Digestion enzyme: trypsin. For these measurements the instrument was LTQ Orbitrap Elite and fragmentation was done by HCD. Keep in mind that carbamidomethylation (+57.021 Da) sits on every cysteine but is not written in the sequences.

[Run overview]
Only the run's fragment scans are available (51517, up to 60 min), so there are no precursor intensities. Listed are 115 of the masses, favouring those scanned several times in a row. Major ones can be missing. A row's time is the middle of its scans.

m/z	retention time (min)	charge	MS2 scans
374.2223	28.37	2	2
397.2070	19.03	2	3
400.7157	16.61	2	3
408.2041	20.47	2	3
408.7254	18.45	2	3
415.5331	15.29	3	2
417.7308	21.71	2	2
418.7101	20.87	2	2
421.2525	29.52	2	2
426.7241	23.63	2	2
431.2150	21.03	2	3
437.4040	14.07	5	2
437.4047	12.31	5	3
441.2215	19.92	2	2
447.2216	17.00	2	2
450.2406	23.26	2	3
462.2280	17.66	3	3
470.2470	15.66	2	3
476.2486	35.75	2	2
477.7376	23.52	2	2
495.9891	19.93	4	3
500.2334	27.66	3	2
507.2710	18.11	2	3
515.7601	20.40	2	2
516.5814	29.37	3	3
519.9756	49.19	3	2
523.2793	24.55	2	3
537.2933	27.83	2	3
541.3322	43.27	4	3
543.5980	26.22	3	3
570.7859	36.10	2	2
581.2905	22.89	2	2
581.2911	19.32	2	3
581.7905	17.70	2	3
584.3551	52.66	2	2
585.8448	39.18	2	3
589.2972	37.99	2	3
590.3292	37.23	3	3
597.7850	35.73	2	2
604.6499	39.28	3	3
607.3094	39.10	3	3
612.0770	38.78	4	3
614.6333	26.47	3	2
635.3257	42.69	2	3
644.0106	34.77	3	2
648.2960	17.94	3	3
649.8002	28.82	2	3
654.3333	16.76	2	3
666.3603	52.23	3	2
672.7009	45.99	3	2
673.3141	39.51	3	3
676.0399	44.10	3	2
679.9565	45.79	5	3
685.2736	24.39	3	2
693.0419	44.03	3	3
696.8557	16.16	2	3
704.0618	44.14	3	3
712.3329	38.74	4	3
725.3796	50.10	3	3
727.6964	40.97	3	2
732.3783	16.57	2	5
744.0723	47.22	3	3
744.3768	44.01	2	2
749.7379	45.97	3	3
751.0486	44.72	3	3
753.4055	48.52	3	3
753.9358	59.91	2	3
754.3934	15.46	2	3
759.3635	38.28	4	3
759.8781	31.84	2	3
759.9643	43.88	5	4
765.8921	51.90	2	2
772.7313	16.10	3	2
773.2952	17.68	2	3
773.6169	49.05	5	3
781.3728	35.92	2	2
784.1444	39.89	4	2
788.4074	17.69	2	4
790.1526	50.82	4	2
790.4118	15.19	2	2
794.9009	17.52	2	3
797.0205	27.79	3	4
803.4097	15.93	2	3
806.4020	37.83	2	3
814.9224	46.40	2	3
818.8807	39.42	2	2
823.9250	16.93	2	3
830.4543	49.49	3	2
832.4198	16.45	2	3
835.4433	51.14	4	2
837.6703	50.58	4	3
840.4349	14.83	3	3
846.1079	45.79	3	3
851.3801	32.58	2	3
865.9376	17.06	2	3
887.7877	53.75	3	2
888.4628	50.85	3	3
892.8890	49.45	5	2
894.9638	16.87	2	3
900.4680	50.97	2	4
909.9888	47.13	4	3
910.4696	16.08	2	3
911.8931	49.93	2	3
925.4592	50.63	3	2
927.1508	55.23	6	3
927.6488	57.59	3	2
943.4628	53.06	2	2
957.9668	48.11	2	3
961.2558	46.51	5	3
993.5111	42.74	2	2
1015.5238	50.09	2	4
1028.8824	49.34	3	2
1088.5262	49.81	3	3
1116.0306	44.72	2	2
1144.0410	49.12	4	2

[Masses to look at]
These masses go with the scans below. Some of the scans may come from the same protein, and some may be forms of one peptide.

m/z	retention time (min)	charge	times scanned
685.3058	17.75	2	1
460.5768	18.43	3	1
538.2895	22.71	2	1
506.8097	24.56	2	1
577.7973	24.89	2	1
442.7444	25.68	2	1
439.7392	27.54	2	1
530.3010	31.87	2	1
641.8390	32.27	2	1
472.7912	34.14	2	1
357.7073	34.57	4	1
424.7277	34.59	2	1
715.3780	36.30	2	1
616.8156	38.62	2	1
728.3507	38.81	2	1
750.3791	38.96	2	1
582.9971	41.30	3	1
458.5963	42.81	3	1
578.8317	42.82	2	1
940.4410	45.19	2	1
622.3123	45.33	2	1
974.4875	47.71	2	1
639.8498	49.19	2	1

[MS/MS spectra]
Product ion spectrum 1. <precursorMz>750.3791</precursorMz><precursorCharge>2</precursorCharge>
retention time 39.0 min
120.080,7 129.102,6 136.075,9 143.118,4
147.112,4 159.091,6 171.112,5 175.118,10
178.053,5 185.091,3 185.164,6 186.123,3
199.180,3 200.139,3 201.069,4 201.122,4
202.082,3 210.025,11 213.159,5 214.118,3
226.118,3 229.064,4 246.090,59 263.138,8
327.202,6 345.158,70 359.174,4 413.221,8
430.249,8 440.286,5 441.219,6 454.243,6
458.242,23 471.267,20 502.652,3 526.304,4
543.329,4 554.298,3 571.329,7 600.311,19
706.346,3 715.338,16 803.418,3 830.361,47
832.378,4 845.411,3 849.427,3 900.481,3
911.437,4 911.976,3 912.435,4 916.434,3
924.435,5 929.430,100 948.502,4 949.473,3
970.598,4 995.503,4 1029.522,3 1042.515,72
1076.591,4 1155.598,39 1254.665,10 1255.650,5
Putative IDs:
1) MNVLIVDDEPQAR	confident
Interpreted peaks: y1 175.118, internal VL-CO 185.164, internal NV-CO 186.123, internal VL 213.159, internal NV 214.118, internal PQ 226.118, b2-NH3 229.064, b2 246.090, internal NVL 327.202, b3 345.158, a4 430.249, internal NVLI 440.286, b4-NH3 441.219, y4-NH3 454.243, b4 458.242, y4 471.267, a5 543.329, b5-NH3 554.298, b5 571.329, y5 600.311, y6 715.338, y7 830.361, y8 929.430, y9 1042.515, y10 1155.598, y11 1254.665

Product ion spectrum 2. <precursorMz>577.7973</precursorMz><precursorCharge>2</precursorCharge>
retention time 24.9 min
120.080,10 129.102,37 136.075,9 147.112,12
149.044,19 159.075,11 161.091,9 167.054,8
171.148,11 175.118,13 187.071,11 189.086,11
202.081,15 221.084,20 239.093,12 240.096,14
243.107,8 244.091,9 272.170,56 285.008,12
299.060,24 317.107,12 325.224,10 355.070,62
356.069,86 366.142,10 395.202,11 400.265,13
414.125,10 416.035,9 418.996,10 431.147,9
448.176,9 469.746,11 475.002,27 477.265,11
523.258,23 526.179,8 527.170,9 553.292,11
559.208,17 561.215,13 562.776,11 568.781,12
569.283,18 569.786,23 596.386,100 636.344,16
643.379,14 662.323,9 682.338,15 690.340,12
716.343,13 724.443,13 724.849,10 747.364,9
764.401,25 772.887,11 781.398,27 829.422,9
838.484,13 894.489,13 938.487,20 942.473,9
Putative IDs:
1) SNDNQPVKPR	confident
Interpreted peaks: y1 175.118, b2 202.081, y2 272.170, b3 317.107, internal PVK 325.224, y3 400.265, b4-NH3 414.125, b4 431.147, b5 559.208, precursor-NH3^2 569.283, precursor-NH3^2 13C 569.786, y5 596.386, y6 724.443, y7 838.484

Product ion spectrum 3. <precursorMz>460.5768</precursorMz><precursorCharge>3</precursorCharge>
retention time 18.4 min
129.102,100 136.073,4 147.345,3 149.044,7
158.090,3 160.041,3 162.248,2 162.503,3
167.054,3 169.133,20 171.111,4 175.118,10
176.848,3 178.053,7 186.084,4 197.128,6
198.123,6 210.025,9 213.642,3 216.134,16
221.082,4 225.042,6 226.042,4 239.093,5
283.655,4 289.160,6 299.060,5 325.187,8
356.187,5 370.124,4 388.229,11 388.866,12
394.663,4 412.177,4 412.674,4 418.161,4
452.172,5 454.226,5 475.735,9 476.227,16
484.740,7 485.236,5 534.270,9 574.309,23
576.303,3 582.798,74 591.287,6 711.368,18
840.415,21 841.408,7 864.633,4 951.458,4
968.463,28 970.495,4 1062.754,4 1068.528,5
Putative IDs:
1) SKPVQEHWVNR	confident
Interpreted peaks: y1-NH3 158.090, internal PV-CO 169.133, y1 175.118, internal PV 197.128, b2-H2O 198.123, b2 216.134, y2 289.160, internal PVQ 325.187, y5^2 356.187, y3 388.229, y9^3 388.866, internal PVQE 454.226, y7-H2O^2 475.735, y7-NH3^2 476.227, y7^2 484.740, y8^2 534.270, y4 574.309, y9^2 582.798, internal PVQEH 591.287, y5 711.368, y6 840.415, y7 968.463

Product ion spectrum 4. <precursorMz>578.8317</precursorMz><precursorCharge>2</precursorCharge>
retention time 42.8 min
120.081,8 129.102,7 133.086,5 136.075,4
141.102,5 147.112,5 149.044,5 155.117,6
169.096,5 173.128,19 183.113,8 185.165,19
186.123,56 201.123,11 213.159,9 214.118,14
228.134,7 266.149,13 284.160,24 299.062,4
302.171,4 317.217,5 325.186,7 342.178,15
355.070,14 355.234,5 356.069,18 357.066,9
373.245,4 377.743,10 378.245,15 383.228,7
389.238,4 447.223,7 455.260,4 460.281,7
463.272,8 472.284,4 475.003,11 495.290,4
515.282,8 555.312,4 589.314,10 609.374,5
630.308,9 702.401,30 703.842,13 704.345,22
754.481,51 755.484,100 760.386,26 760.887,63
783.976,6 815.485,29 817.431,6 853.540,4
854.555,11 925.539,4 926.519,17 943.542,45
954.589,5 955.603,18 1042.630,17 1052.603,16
Putative IDs:
1) NVQILEALEK	confident
Interpreted peaks: y1-H2O 129.102, y1 147.112, a2 186.123, b2 214.118, b3 342.178, internal QIL 355.234, y3 389.238, b4 455.260, y4 460.281, y8-H2O^2 463.272, y5 589.314, y6 702.401, y7 815.485, y8-H2O 925.539, y8-NH3 926.519, y8 943.542

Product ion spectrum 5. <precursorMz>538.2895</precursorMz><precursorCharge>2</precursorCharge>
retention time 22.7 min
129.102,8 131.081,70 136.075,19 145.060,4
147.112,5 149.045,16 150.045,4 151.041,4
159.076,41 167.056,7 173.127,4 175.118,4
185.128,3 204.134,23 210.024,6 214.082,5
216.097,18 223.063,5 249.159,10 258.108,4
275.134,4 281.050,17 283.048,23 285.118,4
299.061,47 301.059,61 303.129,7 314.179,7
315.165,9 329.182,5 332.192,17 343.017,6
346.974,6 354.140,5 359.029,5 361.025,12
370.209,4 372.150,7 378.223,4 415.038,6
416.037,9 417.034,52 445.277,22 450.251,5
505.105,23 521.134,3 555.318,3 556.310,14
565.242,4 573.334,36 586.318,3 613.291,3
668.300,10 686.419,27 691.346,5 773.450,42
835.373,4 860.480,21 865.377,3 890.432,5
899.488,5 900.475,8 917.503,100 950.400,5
Putative IDs:
1) SAGSSIQIQGK	confident
Interpreted peaks: y1-H2O 129.102, a2 131.081, internal GS 145.060, y1 147.112, b2 159.076, y2 204.134, b3 216.097, a4 275.134, b4-H2O 285.118, b4 303.129, y3-H2O 314.179, y3-NH3 315.165, internal SIQ 329.182, y3 332.192, internal QIQ 370.209, b5-H2O 372.150, y7-H2O^2 378.223, y4 445.277, y9-H2O^2 450.251, y5-NH3 556.310, y5 573.334, b7-H2O 613.291, y6 686.419, y7 773.450, y8 860.480, y9-H2O 899.488, y9-NH3 900.475, y9 917.503

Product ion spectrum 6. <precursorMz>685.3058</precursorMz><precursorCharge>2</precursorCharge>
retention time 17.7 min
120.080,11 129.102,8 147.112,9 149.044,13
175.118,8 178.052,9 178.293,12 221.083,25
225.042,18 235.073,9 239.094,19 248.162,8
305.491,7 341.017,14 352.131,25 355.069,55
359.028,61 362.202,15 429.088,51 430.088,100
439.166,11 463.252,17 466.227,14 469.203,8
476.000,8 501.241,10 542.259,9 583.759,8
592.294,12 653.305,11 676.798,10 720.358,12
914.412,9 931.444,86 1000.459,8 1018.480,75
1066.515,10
Putative IDs:
1) FGM[Oxidation]SPNQETNTK	confident
Interpreted peaks: Imm-F 120.080, y1-H2O 129.102, y1 147.112, internal M[Oxidation]S 235.073, y2 248.162, b3 352.131, y3 362.202, b4 439.166, y4 463.252, y8^2 466.227, internal PNQE 469.203, y5 592.294, precursor-CH4SO^2 653.305, precursor-NH3^2 676.798, y6 720.358, y8-NH3 914.412, y8 931.444, y9-H2O 1000.459, y9 1018.480

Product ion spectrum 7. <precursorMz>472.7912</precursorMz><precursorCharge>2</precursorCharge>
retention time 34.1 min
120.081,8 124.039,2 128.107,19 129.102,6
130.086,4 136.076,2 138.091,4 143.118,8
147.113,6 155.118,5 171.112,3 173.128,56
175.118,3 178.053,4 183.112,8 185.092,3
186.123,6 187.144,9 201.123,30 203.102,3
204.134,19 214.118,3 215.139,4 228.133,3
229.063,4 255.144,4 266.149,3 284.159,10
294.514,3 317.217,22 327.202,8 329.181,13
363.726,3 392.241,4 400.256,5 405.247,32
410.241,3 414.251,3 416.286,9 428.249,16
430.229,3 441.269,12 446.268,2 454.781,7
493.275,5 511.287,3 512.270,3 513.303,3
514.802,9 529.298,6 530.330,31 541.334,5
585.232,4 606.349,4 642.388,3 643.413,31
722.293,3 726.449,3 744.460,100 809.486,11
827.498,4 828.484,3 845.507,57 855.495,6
Putative IDs:
1) VTTLNVLGK	confident
Interpreted peaks: y1-H2O 129.102, y1-NH3 130.086, internal LG-CO 143.118, y1 147.113, internal LG 171.112, a2 173.128, b2-H2O 183.112, internal TT-H2O 185.092, y2-H2O 186.123, internal TL-CO 187.144, b2 201.123, internal TT 203.102, y2 204.134, internal NV 214.118, internal TL 215.139, internal LN 228.133, b3-H2O 284.159, y3 317.217, internal LNV 327.202, internal TLN 329.181, y7-H2O^2 363.726, y8-H2O^2 414.251, y4 416.286, internal TLNV 428.249, internal TTLN 430.229, b5-H2O 511.287, b5-NH3 512.270, y5-NH3 513.303, b5 529.298, y5 530.330, y6 643.413, y7-H2O 726.449, y7 744.460, y8-H2O 827.498, y8-NH3 828.484, y8 845.507

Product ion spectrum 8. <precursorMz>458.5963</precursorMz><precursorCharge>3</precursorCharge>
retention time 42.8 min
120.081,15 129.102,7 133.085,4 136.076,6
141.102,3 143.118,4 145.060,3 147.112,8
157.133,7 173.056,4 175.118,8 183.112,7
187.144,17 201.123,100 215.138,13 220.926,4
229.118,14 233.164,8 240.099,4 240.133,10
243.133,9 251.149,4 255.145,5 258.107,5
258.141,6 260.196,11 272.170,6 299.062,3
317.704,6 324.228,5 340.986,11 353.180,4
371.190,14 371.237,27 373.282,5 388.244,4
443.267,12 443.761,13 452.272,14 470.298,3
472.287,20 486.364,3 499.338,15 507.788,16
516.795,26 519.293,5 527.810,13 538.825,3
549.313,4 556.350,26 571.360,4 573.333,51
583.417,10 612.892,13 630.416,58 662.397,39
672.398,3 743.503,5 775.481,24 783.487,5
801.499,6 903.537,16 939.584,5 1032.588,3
Putative IDs:
1) DLLEQLYKPVR	fairly confident
Interpreted peaks: Imm-Y 136.076, y1 175.118, a2 201.123, internal LE-CO 215.138, b2 229.118, internal EQ-H2O 240.099, internal LE 243.133, internal EQ 258.107, internal LEQ-H2O 353.180, internal LEQ 371.190, y3 371.237, y6^2 388.244, y7-NH3^2 443.761, y7^2 452.272, y4 499.338, y8-H2O^2 507.788, y8^2 516.795, y9^2 573.333, y5 662.397, y6 775.481, y7 903.537, y8 1032.588

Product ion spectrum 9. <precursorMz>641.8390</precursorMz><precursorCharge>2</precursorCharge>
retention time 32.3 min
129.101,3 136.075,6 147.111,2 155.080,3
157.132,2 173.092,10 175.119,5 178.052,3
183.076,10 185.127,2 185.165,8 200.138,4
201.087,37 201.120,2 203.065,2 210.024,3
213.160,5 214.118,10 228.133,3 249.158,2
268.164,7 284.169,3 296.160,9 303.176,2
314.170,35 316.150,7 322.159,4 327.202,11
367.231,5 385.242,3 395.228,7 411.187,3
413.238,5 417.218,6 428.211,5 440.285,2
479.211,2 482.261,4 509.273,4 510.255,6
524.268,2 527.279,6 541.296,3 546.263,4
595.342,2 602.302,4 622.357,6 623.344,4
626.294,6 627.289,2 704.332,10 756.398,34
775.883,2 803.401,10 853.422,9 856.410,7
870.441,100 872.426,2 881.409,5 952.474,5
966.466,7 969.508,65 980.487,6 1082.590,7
Putative IDs:
1) EAIVNLPENQR	confident
Interpreted peaks: internal AI-CO 157.132, a2 173.092, y1 175.119, b2-H2O 183.076, internal AI 185.127, internal IV-CO 185.165, internal NL-CO 200.138, b2 201.087, internal IV 213.160, internal VN 214.118, internal NL 228.133, b3-H2O 296.160, y2 303.176, b3 314.170, y5^2 322.159, internal IVN 327.202, a4 385.242, b4-H2O 395.228, b4 413.238, y3 417.218, internal IVNL 440.285, b5-H2O 509.273, b5-NH3 510.255, b5 527.279, y4 546.263, b6-H2O 622.357, b6-NH3 623.344, y5-NH3 626.294, y6 756.398, y7-NH3 853.422, y7 870.441, y8-NH3 952.474, y8 969.508, b9 980.487, y9 1082.590
Another precursor seems to contribute: SDLYVSDAFHK, 2+, precursor 641.31. Ions: y1 147.111, b2 203.065, y2 284.169, b3 316.150, b4 479.211, y6 704.332, y7 803.401, y8 966.466

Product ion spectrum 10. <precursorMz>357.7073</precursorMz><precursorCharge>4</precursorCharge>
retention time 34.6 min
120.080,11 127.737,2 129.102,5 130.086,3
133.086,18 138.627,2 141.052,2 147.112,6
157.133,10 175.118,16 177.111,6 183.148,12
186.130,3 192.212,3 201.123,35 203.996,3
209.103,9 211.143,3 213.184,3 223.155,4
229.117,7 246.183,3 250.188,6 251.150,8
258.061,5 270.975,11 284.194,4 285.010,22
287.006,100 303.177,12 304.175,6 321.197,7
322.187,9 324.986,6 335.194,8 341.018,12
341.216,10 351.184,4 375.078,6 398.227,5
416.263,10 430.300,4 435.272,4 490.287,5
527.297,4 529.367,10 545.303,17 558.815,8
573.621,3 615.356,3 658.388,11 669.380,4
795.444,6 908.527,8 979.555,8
Putative IDs:
1) TPLHALHIELGAR	leaning
2) TPLHALHLELGAR	doubtful
Interpreted peaks, taking the likeliest candidate: y1 175.118, a3 284.194, y3 303.177, internal LHA 322.187, y7^2 398.227, y4 416.263, internal LHAL 435.272, y9^2 490.287, y5-H2O 527.297, y5 545.303, y10^2 558.815, y11^2 615.356, y6 658.388, internal PLHALH 669.380, y7 795.444, y8 908.527

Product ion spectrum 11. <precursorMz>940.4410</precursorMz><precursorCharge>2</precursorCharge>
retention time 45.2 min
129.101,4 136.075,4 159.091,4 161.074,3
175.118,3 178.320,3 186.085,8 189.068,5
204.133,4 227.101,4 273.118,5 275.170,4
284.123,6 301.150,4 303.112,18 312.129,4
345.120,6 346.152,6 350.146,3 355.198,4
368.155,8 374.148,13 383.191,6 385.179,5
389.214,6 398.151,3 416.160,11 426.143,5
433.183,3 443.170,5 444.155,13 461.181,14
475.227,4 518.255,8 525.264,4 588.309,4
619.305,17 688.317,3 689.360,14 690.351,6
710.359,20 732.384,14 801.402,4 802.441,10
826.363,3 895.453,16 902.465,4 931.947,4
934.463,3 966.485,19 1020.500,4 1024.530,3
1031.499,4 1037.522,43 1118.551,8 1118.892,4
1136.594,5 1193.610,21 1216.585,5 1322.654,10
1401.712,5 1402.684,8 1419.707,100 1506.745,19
Putative IDs:
1) GMNASPEGVAAYLTENAGK	confident
Interpreted peaks: y1-H2O 129.101, Imm-Y 136.075, a2 161.074, internal NA 186.085, b2 189.068, y2 204.133, internal PE 227.101, internal NAS 273.118, y3 275.170, internal PEG 284.123, b3 303.112, a4 346.152, b4 374.148, internal PEGV 383.191, y4 389.214, a5 433.183, b5-H2O 443.170, b5-NH3 444.155, b5 461.181, y9-NH3^2 475.227, y5 518.255, internal PEGVAA 525.264, y12-H2O^2 588.309, y6 619.305, y14^2 710.359, y7 732.384, y8 895.453, y9 966.485, y10-NH3 1020.500, y10 1037.522, y11 1136.594, y12 1193.610, y13 1322.654, y14-H2O 1401.712, y14-NH3 1402.684, y14 1419.707, y15 1506.745

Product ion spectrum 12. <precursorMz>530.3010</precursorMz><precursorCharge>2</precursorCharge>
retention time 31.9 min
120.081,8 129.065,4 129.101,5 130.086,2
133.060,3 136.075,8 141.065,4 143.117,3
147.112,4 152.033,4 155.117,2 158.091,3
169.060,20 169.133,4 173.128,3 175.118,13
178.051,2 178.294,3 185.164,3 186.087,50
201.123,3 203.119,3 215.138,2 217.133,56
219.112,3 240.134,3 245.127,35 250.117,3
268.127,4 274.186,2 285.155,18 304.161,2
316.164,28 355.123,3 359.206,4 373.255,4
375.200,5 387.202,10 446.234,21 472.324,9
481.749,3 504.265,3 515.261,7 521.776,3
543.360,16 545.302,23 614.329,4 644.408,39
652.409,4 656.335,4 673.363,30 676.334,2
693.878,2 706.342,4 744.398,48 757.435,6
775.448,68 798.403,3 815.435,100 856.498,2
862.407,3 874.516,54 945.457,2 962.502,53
Putative IDs:
1) GQVMTAVVVR	confident
Interpreted peaks: a2 158.091, b2-NH3 169.060, y1 175.118, b2 186.087, b3-NH3 268.127, y2 274.186, b3 285.155, y3 373.255, y4 472.324, y5 543.360, y6 644.408, y7-H2O 757.435, y7 775.448, y8-H2O 856.498, y8 874.516

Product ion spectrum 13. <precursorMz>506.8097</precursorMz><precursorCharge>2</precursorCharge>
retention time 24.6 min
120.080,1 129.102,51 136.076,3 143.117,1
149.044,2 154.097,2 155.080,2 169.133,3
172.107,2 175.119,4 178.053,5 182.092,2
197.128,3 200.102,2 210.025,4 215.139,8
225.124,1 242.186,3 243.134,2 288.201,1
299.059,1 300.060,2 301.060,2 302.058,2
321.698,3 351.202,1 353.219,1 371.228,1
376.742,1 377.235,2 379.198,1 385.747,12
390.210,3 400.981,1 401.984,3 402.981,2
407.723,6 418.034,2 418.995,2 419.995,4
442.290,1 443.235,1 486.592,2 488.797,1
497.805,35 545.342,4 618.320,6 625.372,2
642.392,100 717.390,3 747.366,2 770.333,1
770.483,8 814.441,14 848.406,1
Putative IDs:
1) ELKPGTVIR	confident
Interpreted peaks: internal PG 155.080, y1 175.119, a2 215.139, b2-H2O 225.124, internal LK 242.186, b2 243.134, y2 288.201, y6^2 321.698, b3-H2O 353.219, b3 371.228, y7-H2O^2 376.742, y7-NH3^2 377.235, y7^2 385.747, y8^2 442.290, precursor-H2O^2 497.805, y5 545.342, y6-NH3 625.372, y6 642.392, y7 770.483

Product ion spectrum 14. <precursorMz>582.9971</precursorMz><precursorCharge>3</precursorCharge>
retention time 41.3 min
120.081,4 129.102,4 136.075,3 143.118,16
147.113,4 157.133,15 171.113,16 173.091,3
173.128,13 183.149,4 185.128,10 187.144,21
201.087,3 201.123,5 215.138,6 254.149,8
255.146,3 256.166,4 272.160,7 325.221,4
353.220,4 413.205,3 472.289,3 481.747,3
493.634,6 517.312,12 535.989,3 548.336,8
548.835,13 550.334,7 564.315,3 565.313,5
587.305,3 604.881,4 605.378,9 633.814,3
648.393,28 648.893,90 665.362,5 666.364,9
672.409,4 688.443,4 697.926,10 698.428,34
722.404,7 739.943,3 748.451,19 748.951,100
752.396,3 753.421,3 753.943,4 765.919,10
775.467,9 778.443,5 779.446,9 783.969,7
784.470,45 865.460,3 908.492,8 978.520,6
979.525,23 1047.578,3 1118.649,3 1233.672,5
Putative IDs:
1) TISPLDTDTIINSVKK with an M+2 precursor	leaning
Interpreted peaks: y1-H2O 129.102, y1 147.113, a2 187.144, b2 215.138, y12-NH3^2 665.362, y6 688.443, y13^2 722.404, y14^2 765.919, y10 1118.649, y11 1233.672

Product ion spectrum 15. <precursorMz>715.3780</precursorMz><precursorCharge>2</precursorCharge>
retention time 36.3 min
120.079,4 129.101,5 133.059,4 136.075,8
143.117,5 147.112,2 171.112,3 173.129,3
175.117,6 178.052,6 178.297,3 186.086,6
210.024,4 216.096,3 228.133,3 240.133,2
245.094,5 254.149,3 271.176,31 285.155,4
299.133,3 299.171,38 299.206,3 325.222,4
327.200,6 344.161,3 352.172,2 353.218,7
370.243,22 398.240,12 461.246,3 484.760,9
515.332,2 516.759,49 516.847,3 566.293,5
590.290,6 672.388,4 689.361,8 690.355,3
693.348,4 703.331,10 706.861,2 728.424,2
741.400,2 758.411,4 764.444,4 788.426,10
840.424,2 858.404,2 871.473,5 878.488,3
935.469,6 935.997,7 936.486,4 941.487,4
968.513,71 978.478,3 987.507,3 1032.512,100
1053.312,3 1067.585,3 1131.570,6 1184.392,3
Putative IDs:
1) AGGLVPM[Oxidation]VVEQSAR	confident
Interpreted peaks: internal GL-CO 143.117, internal GL 171.112, y1 175.117, b3 186.086, internal QS 216.096, internal GGL 228.133, internal PM[Oxidation] 245.094, a4 271.176, b4 299.171, internal GGLV 327.200, internal VPM[Oxidation] 344.161, a5 370.243, b5 398.240, y4 461.246, y9-CH4SO^2 484.760, y9^2 516.759, y10^2 566.293, y5 590.290, y6 689.361, precursor-NH3^2 706.861, b8 741.400, y7 788.426, y8 935.469, y9-CH4SO 968.513, y9 1032.512, y10-CH4SO 1067.585, y10 1131.570

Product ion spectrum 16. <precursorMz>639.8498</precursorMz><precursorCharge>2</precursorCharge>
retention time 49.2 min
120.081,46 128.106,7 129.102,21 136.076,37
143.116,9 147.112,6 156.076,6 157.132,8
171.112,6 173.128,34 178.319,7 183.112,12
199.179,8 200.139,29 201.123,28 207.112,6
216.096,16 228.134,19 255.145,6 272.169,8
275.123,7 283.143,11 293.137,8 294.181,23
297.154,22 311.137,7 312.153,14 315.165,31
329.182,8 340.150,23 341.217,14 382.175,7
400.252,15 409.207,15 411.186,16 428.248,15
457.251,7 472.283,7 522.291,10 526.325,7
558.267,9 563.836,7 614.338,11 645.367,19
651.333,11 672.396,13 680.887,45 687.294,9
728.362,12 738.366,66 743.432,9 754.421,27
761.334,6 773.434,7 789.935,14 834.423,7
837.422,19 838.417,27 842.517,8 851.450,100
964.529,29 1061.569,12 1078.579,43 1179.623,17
Putative IDs:
1) VTNILSELDFK	confident
Interpreted peaks: Imm-F 120.081, y1-H2O 129.102, y1 147.112, a2 173.128, b2-H2O 183.112, internal NI-CO 200.139, b2 201.123, internal TN 216.096, internal NI 228.134, y2 294.181, b3-H2O 297.154, b3 315.165, internal TNI 329.182, internal NIL 341.217, a4 400.252, y3 409.207, b4 428.248, y4 522.291, y5 651.333, y6 738.366, y7-NH3 834.423, y7 851.450, y8 964.529, y9 1078.579, y10 1179.623

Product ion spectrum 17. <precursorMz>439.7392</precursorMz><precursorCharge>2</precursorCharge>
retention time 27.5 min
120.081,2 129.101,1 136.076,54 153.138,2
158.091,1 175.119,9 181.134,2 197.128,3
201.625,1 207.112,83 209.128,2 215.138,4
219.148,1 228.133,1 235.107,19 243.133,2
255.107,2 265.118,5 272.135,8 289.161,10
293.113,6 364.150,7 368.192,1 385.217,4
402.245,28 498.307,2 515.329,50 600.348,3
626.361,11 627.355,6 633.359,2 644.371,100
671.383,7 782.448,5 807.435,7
Putative IDs:
1) AYEIINR	confident
Interpreted peaks: Imm-Y 136.076, y1-NH3 158.091, y1 175.119, a2 207.112, internal EI-CO 215.138, internal IN 228.133, b2 235.107, internal EI 243.133, internal YE-CO 265.118, y2-NH3 272.135, y2 289.161, internal YE 293.113, b3 364.150, y3-NH3 385.217, y3 402.245, y4-NH3 498.307, y4 515.329, y5-H2O 626.361, y5 644.371, y6 807.435

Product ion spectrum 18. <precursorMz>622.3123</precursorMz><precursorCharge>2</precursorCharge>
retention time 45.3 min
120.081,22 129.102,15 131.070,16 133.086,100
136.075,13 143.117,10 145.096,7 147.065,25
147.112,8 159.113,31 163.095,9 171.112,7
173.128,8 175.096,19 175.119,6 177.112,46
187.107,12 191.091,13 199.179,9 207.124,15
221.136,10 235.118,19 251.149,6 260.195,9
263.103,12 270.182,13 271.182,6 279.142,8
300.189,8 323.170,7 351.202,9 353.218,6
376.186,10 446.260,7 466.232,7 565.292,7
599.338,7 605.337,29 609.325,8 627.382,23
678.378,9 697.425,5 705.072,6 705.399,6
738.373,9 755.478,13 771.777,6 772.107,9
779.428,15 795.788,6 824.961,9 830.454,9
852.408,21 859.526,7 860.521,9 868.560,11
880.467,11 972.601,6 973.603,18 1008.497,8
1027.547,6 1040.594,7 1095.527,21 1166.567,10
Putative IDs:
1) ESFTTLVDFGK	fairly confident
Interpreted peaks: Imm-F 120.081, y1-H2O 129.102, y1 147.112, y2-NH3 187.107, y3 351.202, y4 466.232, y5 565.292, y6 678.378, y7 779.428, y8 880.467, y9 1027.547

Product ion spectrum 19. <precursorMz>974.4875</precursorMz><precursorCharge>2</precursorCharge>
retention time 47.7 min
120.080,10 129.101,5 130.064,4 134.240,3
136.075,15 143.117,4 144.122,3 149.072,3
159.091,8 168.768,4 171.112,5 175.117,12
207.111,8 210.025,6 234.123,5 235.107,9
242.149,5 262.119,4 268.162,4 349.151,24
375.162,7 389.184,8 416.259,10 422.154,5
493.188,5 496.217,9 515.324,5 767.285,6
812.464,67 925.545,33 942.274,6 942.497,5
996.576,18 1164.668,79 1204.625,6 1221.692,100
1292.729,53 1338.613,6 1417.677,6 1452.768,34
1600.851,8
Putative IDs:
1) AYNFCAGPAALPEAVLQR	confident
Interpreted peaks: Imm-F 120.080, Imm-Y 136.075, internal AV-CO 143.117, internal AV 171.112, y1 175.117, a2 207.111, internal NF-CO 234.123, b2 235.107, internal LQ 242.149, internal NF 262.119, b3 349.151, y3 416.259, internal NFCA 493.188, b4 496.217, y4 515.324, b7-NH3 767.285, y7 812.464, y8 925.545, y9 996.576, y11 1164.668, y12 1221.692, y13 1292.729, y14 1452.768

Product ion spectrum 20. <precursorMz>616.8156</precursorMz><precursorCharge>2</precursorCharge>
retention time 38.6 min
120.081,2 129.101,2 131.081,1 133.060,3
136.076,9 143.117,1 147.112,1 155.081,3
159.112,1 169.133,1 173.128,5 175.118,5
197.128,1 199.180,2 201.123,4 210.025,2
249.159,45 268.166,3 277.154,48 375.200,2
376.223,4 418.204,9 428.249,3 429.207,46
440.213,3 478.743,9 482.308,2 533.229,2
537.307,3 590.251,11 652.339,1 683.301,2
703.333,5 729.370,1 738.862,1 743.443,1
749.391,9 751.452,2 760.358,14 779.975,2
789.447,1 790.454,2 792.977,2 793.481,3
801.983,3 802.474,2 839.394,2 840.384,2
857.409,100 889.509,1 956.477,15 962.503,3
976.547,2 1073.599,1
Putative IDs:
1) YIVPGLGDAGDR	confident
Interpreted peaks: Imm-Y 136.076, internal PG 155.081, internal VP-CO 169.133, y1 175.118, internal VP 197.128, a2 249.159, internal PGL 268.166, b2 277.154, b3 376.223, y4 418.204, y9^2 429.207, internal PGLGD 440.213, y10^2 478.743, y5 533.229, y6 590.251, y7 703.333, y8 760.358, y9-H2O 839.394, y9-NH3 840.384, y9 857.409, y10 956.477

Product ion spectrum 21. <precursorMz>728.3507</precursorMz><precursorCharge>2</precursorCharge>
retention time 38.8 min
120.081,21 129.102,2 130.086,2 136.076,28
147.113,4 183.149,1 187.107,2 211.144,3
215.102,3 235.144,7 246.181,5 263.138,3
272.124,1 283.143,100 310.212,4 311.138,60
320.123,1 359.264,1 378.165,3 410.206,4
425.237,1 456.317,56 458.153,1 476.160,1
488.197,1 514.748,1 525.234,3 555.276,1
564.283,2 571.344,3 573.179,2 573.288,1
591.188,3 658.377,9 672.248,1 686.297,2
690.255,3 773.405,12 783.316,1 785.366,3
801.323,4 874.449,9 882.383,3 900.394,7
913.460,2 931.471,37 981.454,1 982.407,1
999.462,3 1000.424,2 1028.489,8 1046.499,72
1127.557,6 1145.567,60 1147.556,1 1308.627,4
Putative IDs:
1) FYVDGTDSDPLVK	confident
Interpreted peaks: Imm-F 120.081, y1-H2O 129.102, y1-NH3 130.086, Imm-Y 136.076, y1 147.113, internal PL-CO 183.149, internal VD-CO 187.107, internal PL 211.144, internal VD 215.102, internal YV-CO 235.144, y2 246.181, internal YV 263.138, internal VDG 272.124, a2 283.143, internal PLV 310.212, b2 311.138, y3 359.264, internal YVD 378.165, b3 410.206, internal DPLV 425.237, y4 456.317, y10-H2O^2 514.748, b4 525.234, y11-H2O^2 564.283, y5 571.344, y11^2 573.288, y6 658.377, y7 773.405, y8 874.449, y9-H2O 913.460, y9 931.471, y10-H2O 1028.489, y10 1046.499, y11-H2O 1127.557, y11 1145.567, y12 1308.627

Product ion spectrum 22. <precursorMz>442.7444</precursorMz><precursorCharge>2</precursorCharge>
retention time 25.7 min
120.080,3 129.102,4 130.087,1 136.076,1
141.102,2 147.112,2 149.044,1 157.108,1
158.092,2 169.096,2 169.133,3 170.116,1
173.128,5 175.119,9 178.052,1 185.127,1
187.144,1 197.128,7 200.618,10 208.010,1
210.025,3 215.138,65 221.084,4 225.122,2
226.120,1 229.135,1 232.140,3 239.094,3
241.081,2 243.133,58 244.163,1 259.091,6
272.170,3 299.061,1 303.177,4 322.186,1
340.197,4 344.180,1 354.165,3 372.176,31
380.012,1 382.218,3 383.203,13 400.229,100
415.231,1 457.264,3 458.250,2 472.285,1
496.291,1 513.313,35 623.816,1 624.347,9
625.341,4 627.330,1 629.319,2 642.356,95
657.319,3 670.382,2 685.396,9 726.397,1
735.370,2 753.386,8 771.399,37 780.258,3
Putative IDs:
1) LEELPAGR	confident
Interpreted peaks: internal PA-CO 141.102, y1-H2O 157.108, y1-NH3 158.092, internal PA 169.096, y1 175.119, y4^2 200.618, a2 215.138, b2-H2O 225.122, internal PAG 226.120, y2 232.140, internal EE-H2O 241.081, b2 243.133, internal EE 259.091, y3 303.177, a3 344.180, b3-H2O 354.165, b3 372.176, y4-H2O 382.218, y4-NH3 383.203, y4 400.229, y5-NH3 496.291, y5 513.313, y6-H2O 624.347, y6 642.356, y7-H2O 753.386, y7 771.399

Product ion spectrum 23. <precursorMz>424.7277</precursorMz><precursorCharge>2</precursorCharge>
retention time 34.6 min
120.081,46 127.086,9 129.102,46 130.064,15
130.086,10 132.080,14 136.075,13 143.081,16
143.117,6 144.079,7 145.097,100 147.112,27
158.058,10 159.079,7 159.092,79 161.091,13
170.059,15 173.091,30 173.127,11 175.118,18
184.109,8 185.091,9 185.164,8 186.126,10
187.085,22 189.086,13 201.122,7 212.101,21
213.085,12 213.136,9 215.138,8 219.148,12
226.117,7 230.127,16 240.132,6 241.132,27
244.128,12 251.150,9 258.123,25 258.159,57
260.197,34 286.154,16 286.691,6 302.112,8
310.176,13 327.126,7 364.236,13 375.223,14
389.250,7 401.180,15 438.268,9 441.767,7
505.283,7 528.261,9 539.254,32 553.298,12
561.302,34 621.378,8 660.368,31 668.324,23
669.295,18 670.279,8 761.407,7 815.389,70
Putative IDs:
1) STVWDLK	confident
Interpreted peaks: y1-H2O 129.102, y1-NH3 130.086, y1 147.112, Imm-W 159.092, a2 161.091, b2 189.086, y2 260.197, y3 375.223, internal VWD 401.180, y4 561.302, y5 660.368, y6 761.407

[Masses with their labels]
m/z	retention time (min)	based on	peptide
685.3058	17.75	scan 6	FGM[Oxidation]SPNQETNTK
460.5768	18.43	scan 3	SKPVQEHWVNR
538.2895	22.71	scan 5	SAGSSIQIQGK
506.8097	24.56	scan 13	ELKPGTVIR
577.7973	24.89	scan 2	SNDNQPVKPR
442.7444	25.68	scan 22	LEELPAGR
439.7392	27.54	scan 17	AYEIINR
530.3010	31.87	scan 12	GQVMTAVVVR
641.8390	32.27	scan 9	EAIVNLPENQR
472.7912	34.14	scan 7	VTTLNVLGK
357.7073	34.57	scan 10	TPLHALHIELGAR (I or L uncertain)
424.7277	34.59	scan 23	STVWDLK
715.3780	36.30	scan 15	AGGLVPM[Oxidation]VVEQSAR
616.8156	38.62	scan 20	YIVPGLGDAGDR
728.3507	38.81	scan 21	FYVDGTDSDPLVK
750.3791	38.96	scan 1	MNVLIVDDEPQAR
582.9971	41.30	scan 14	TISPLDTDTIINSVKK with an M+2 precursor (uncertain)
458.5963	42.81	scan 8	DLLEQLYKPVR
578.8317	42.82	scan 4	NVQILEALEK
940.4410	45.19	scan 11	GMNASPEGVAAYLTENAGK
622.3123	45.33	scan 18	ESFTTLVDFGK
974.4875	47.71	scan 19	AYNFCAGPAALPEAVLQR
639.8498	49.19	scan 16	VTNILSELDFK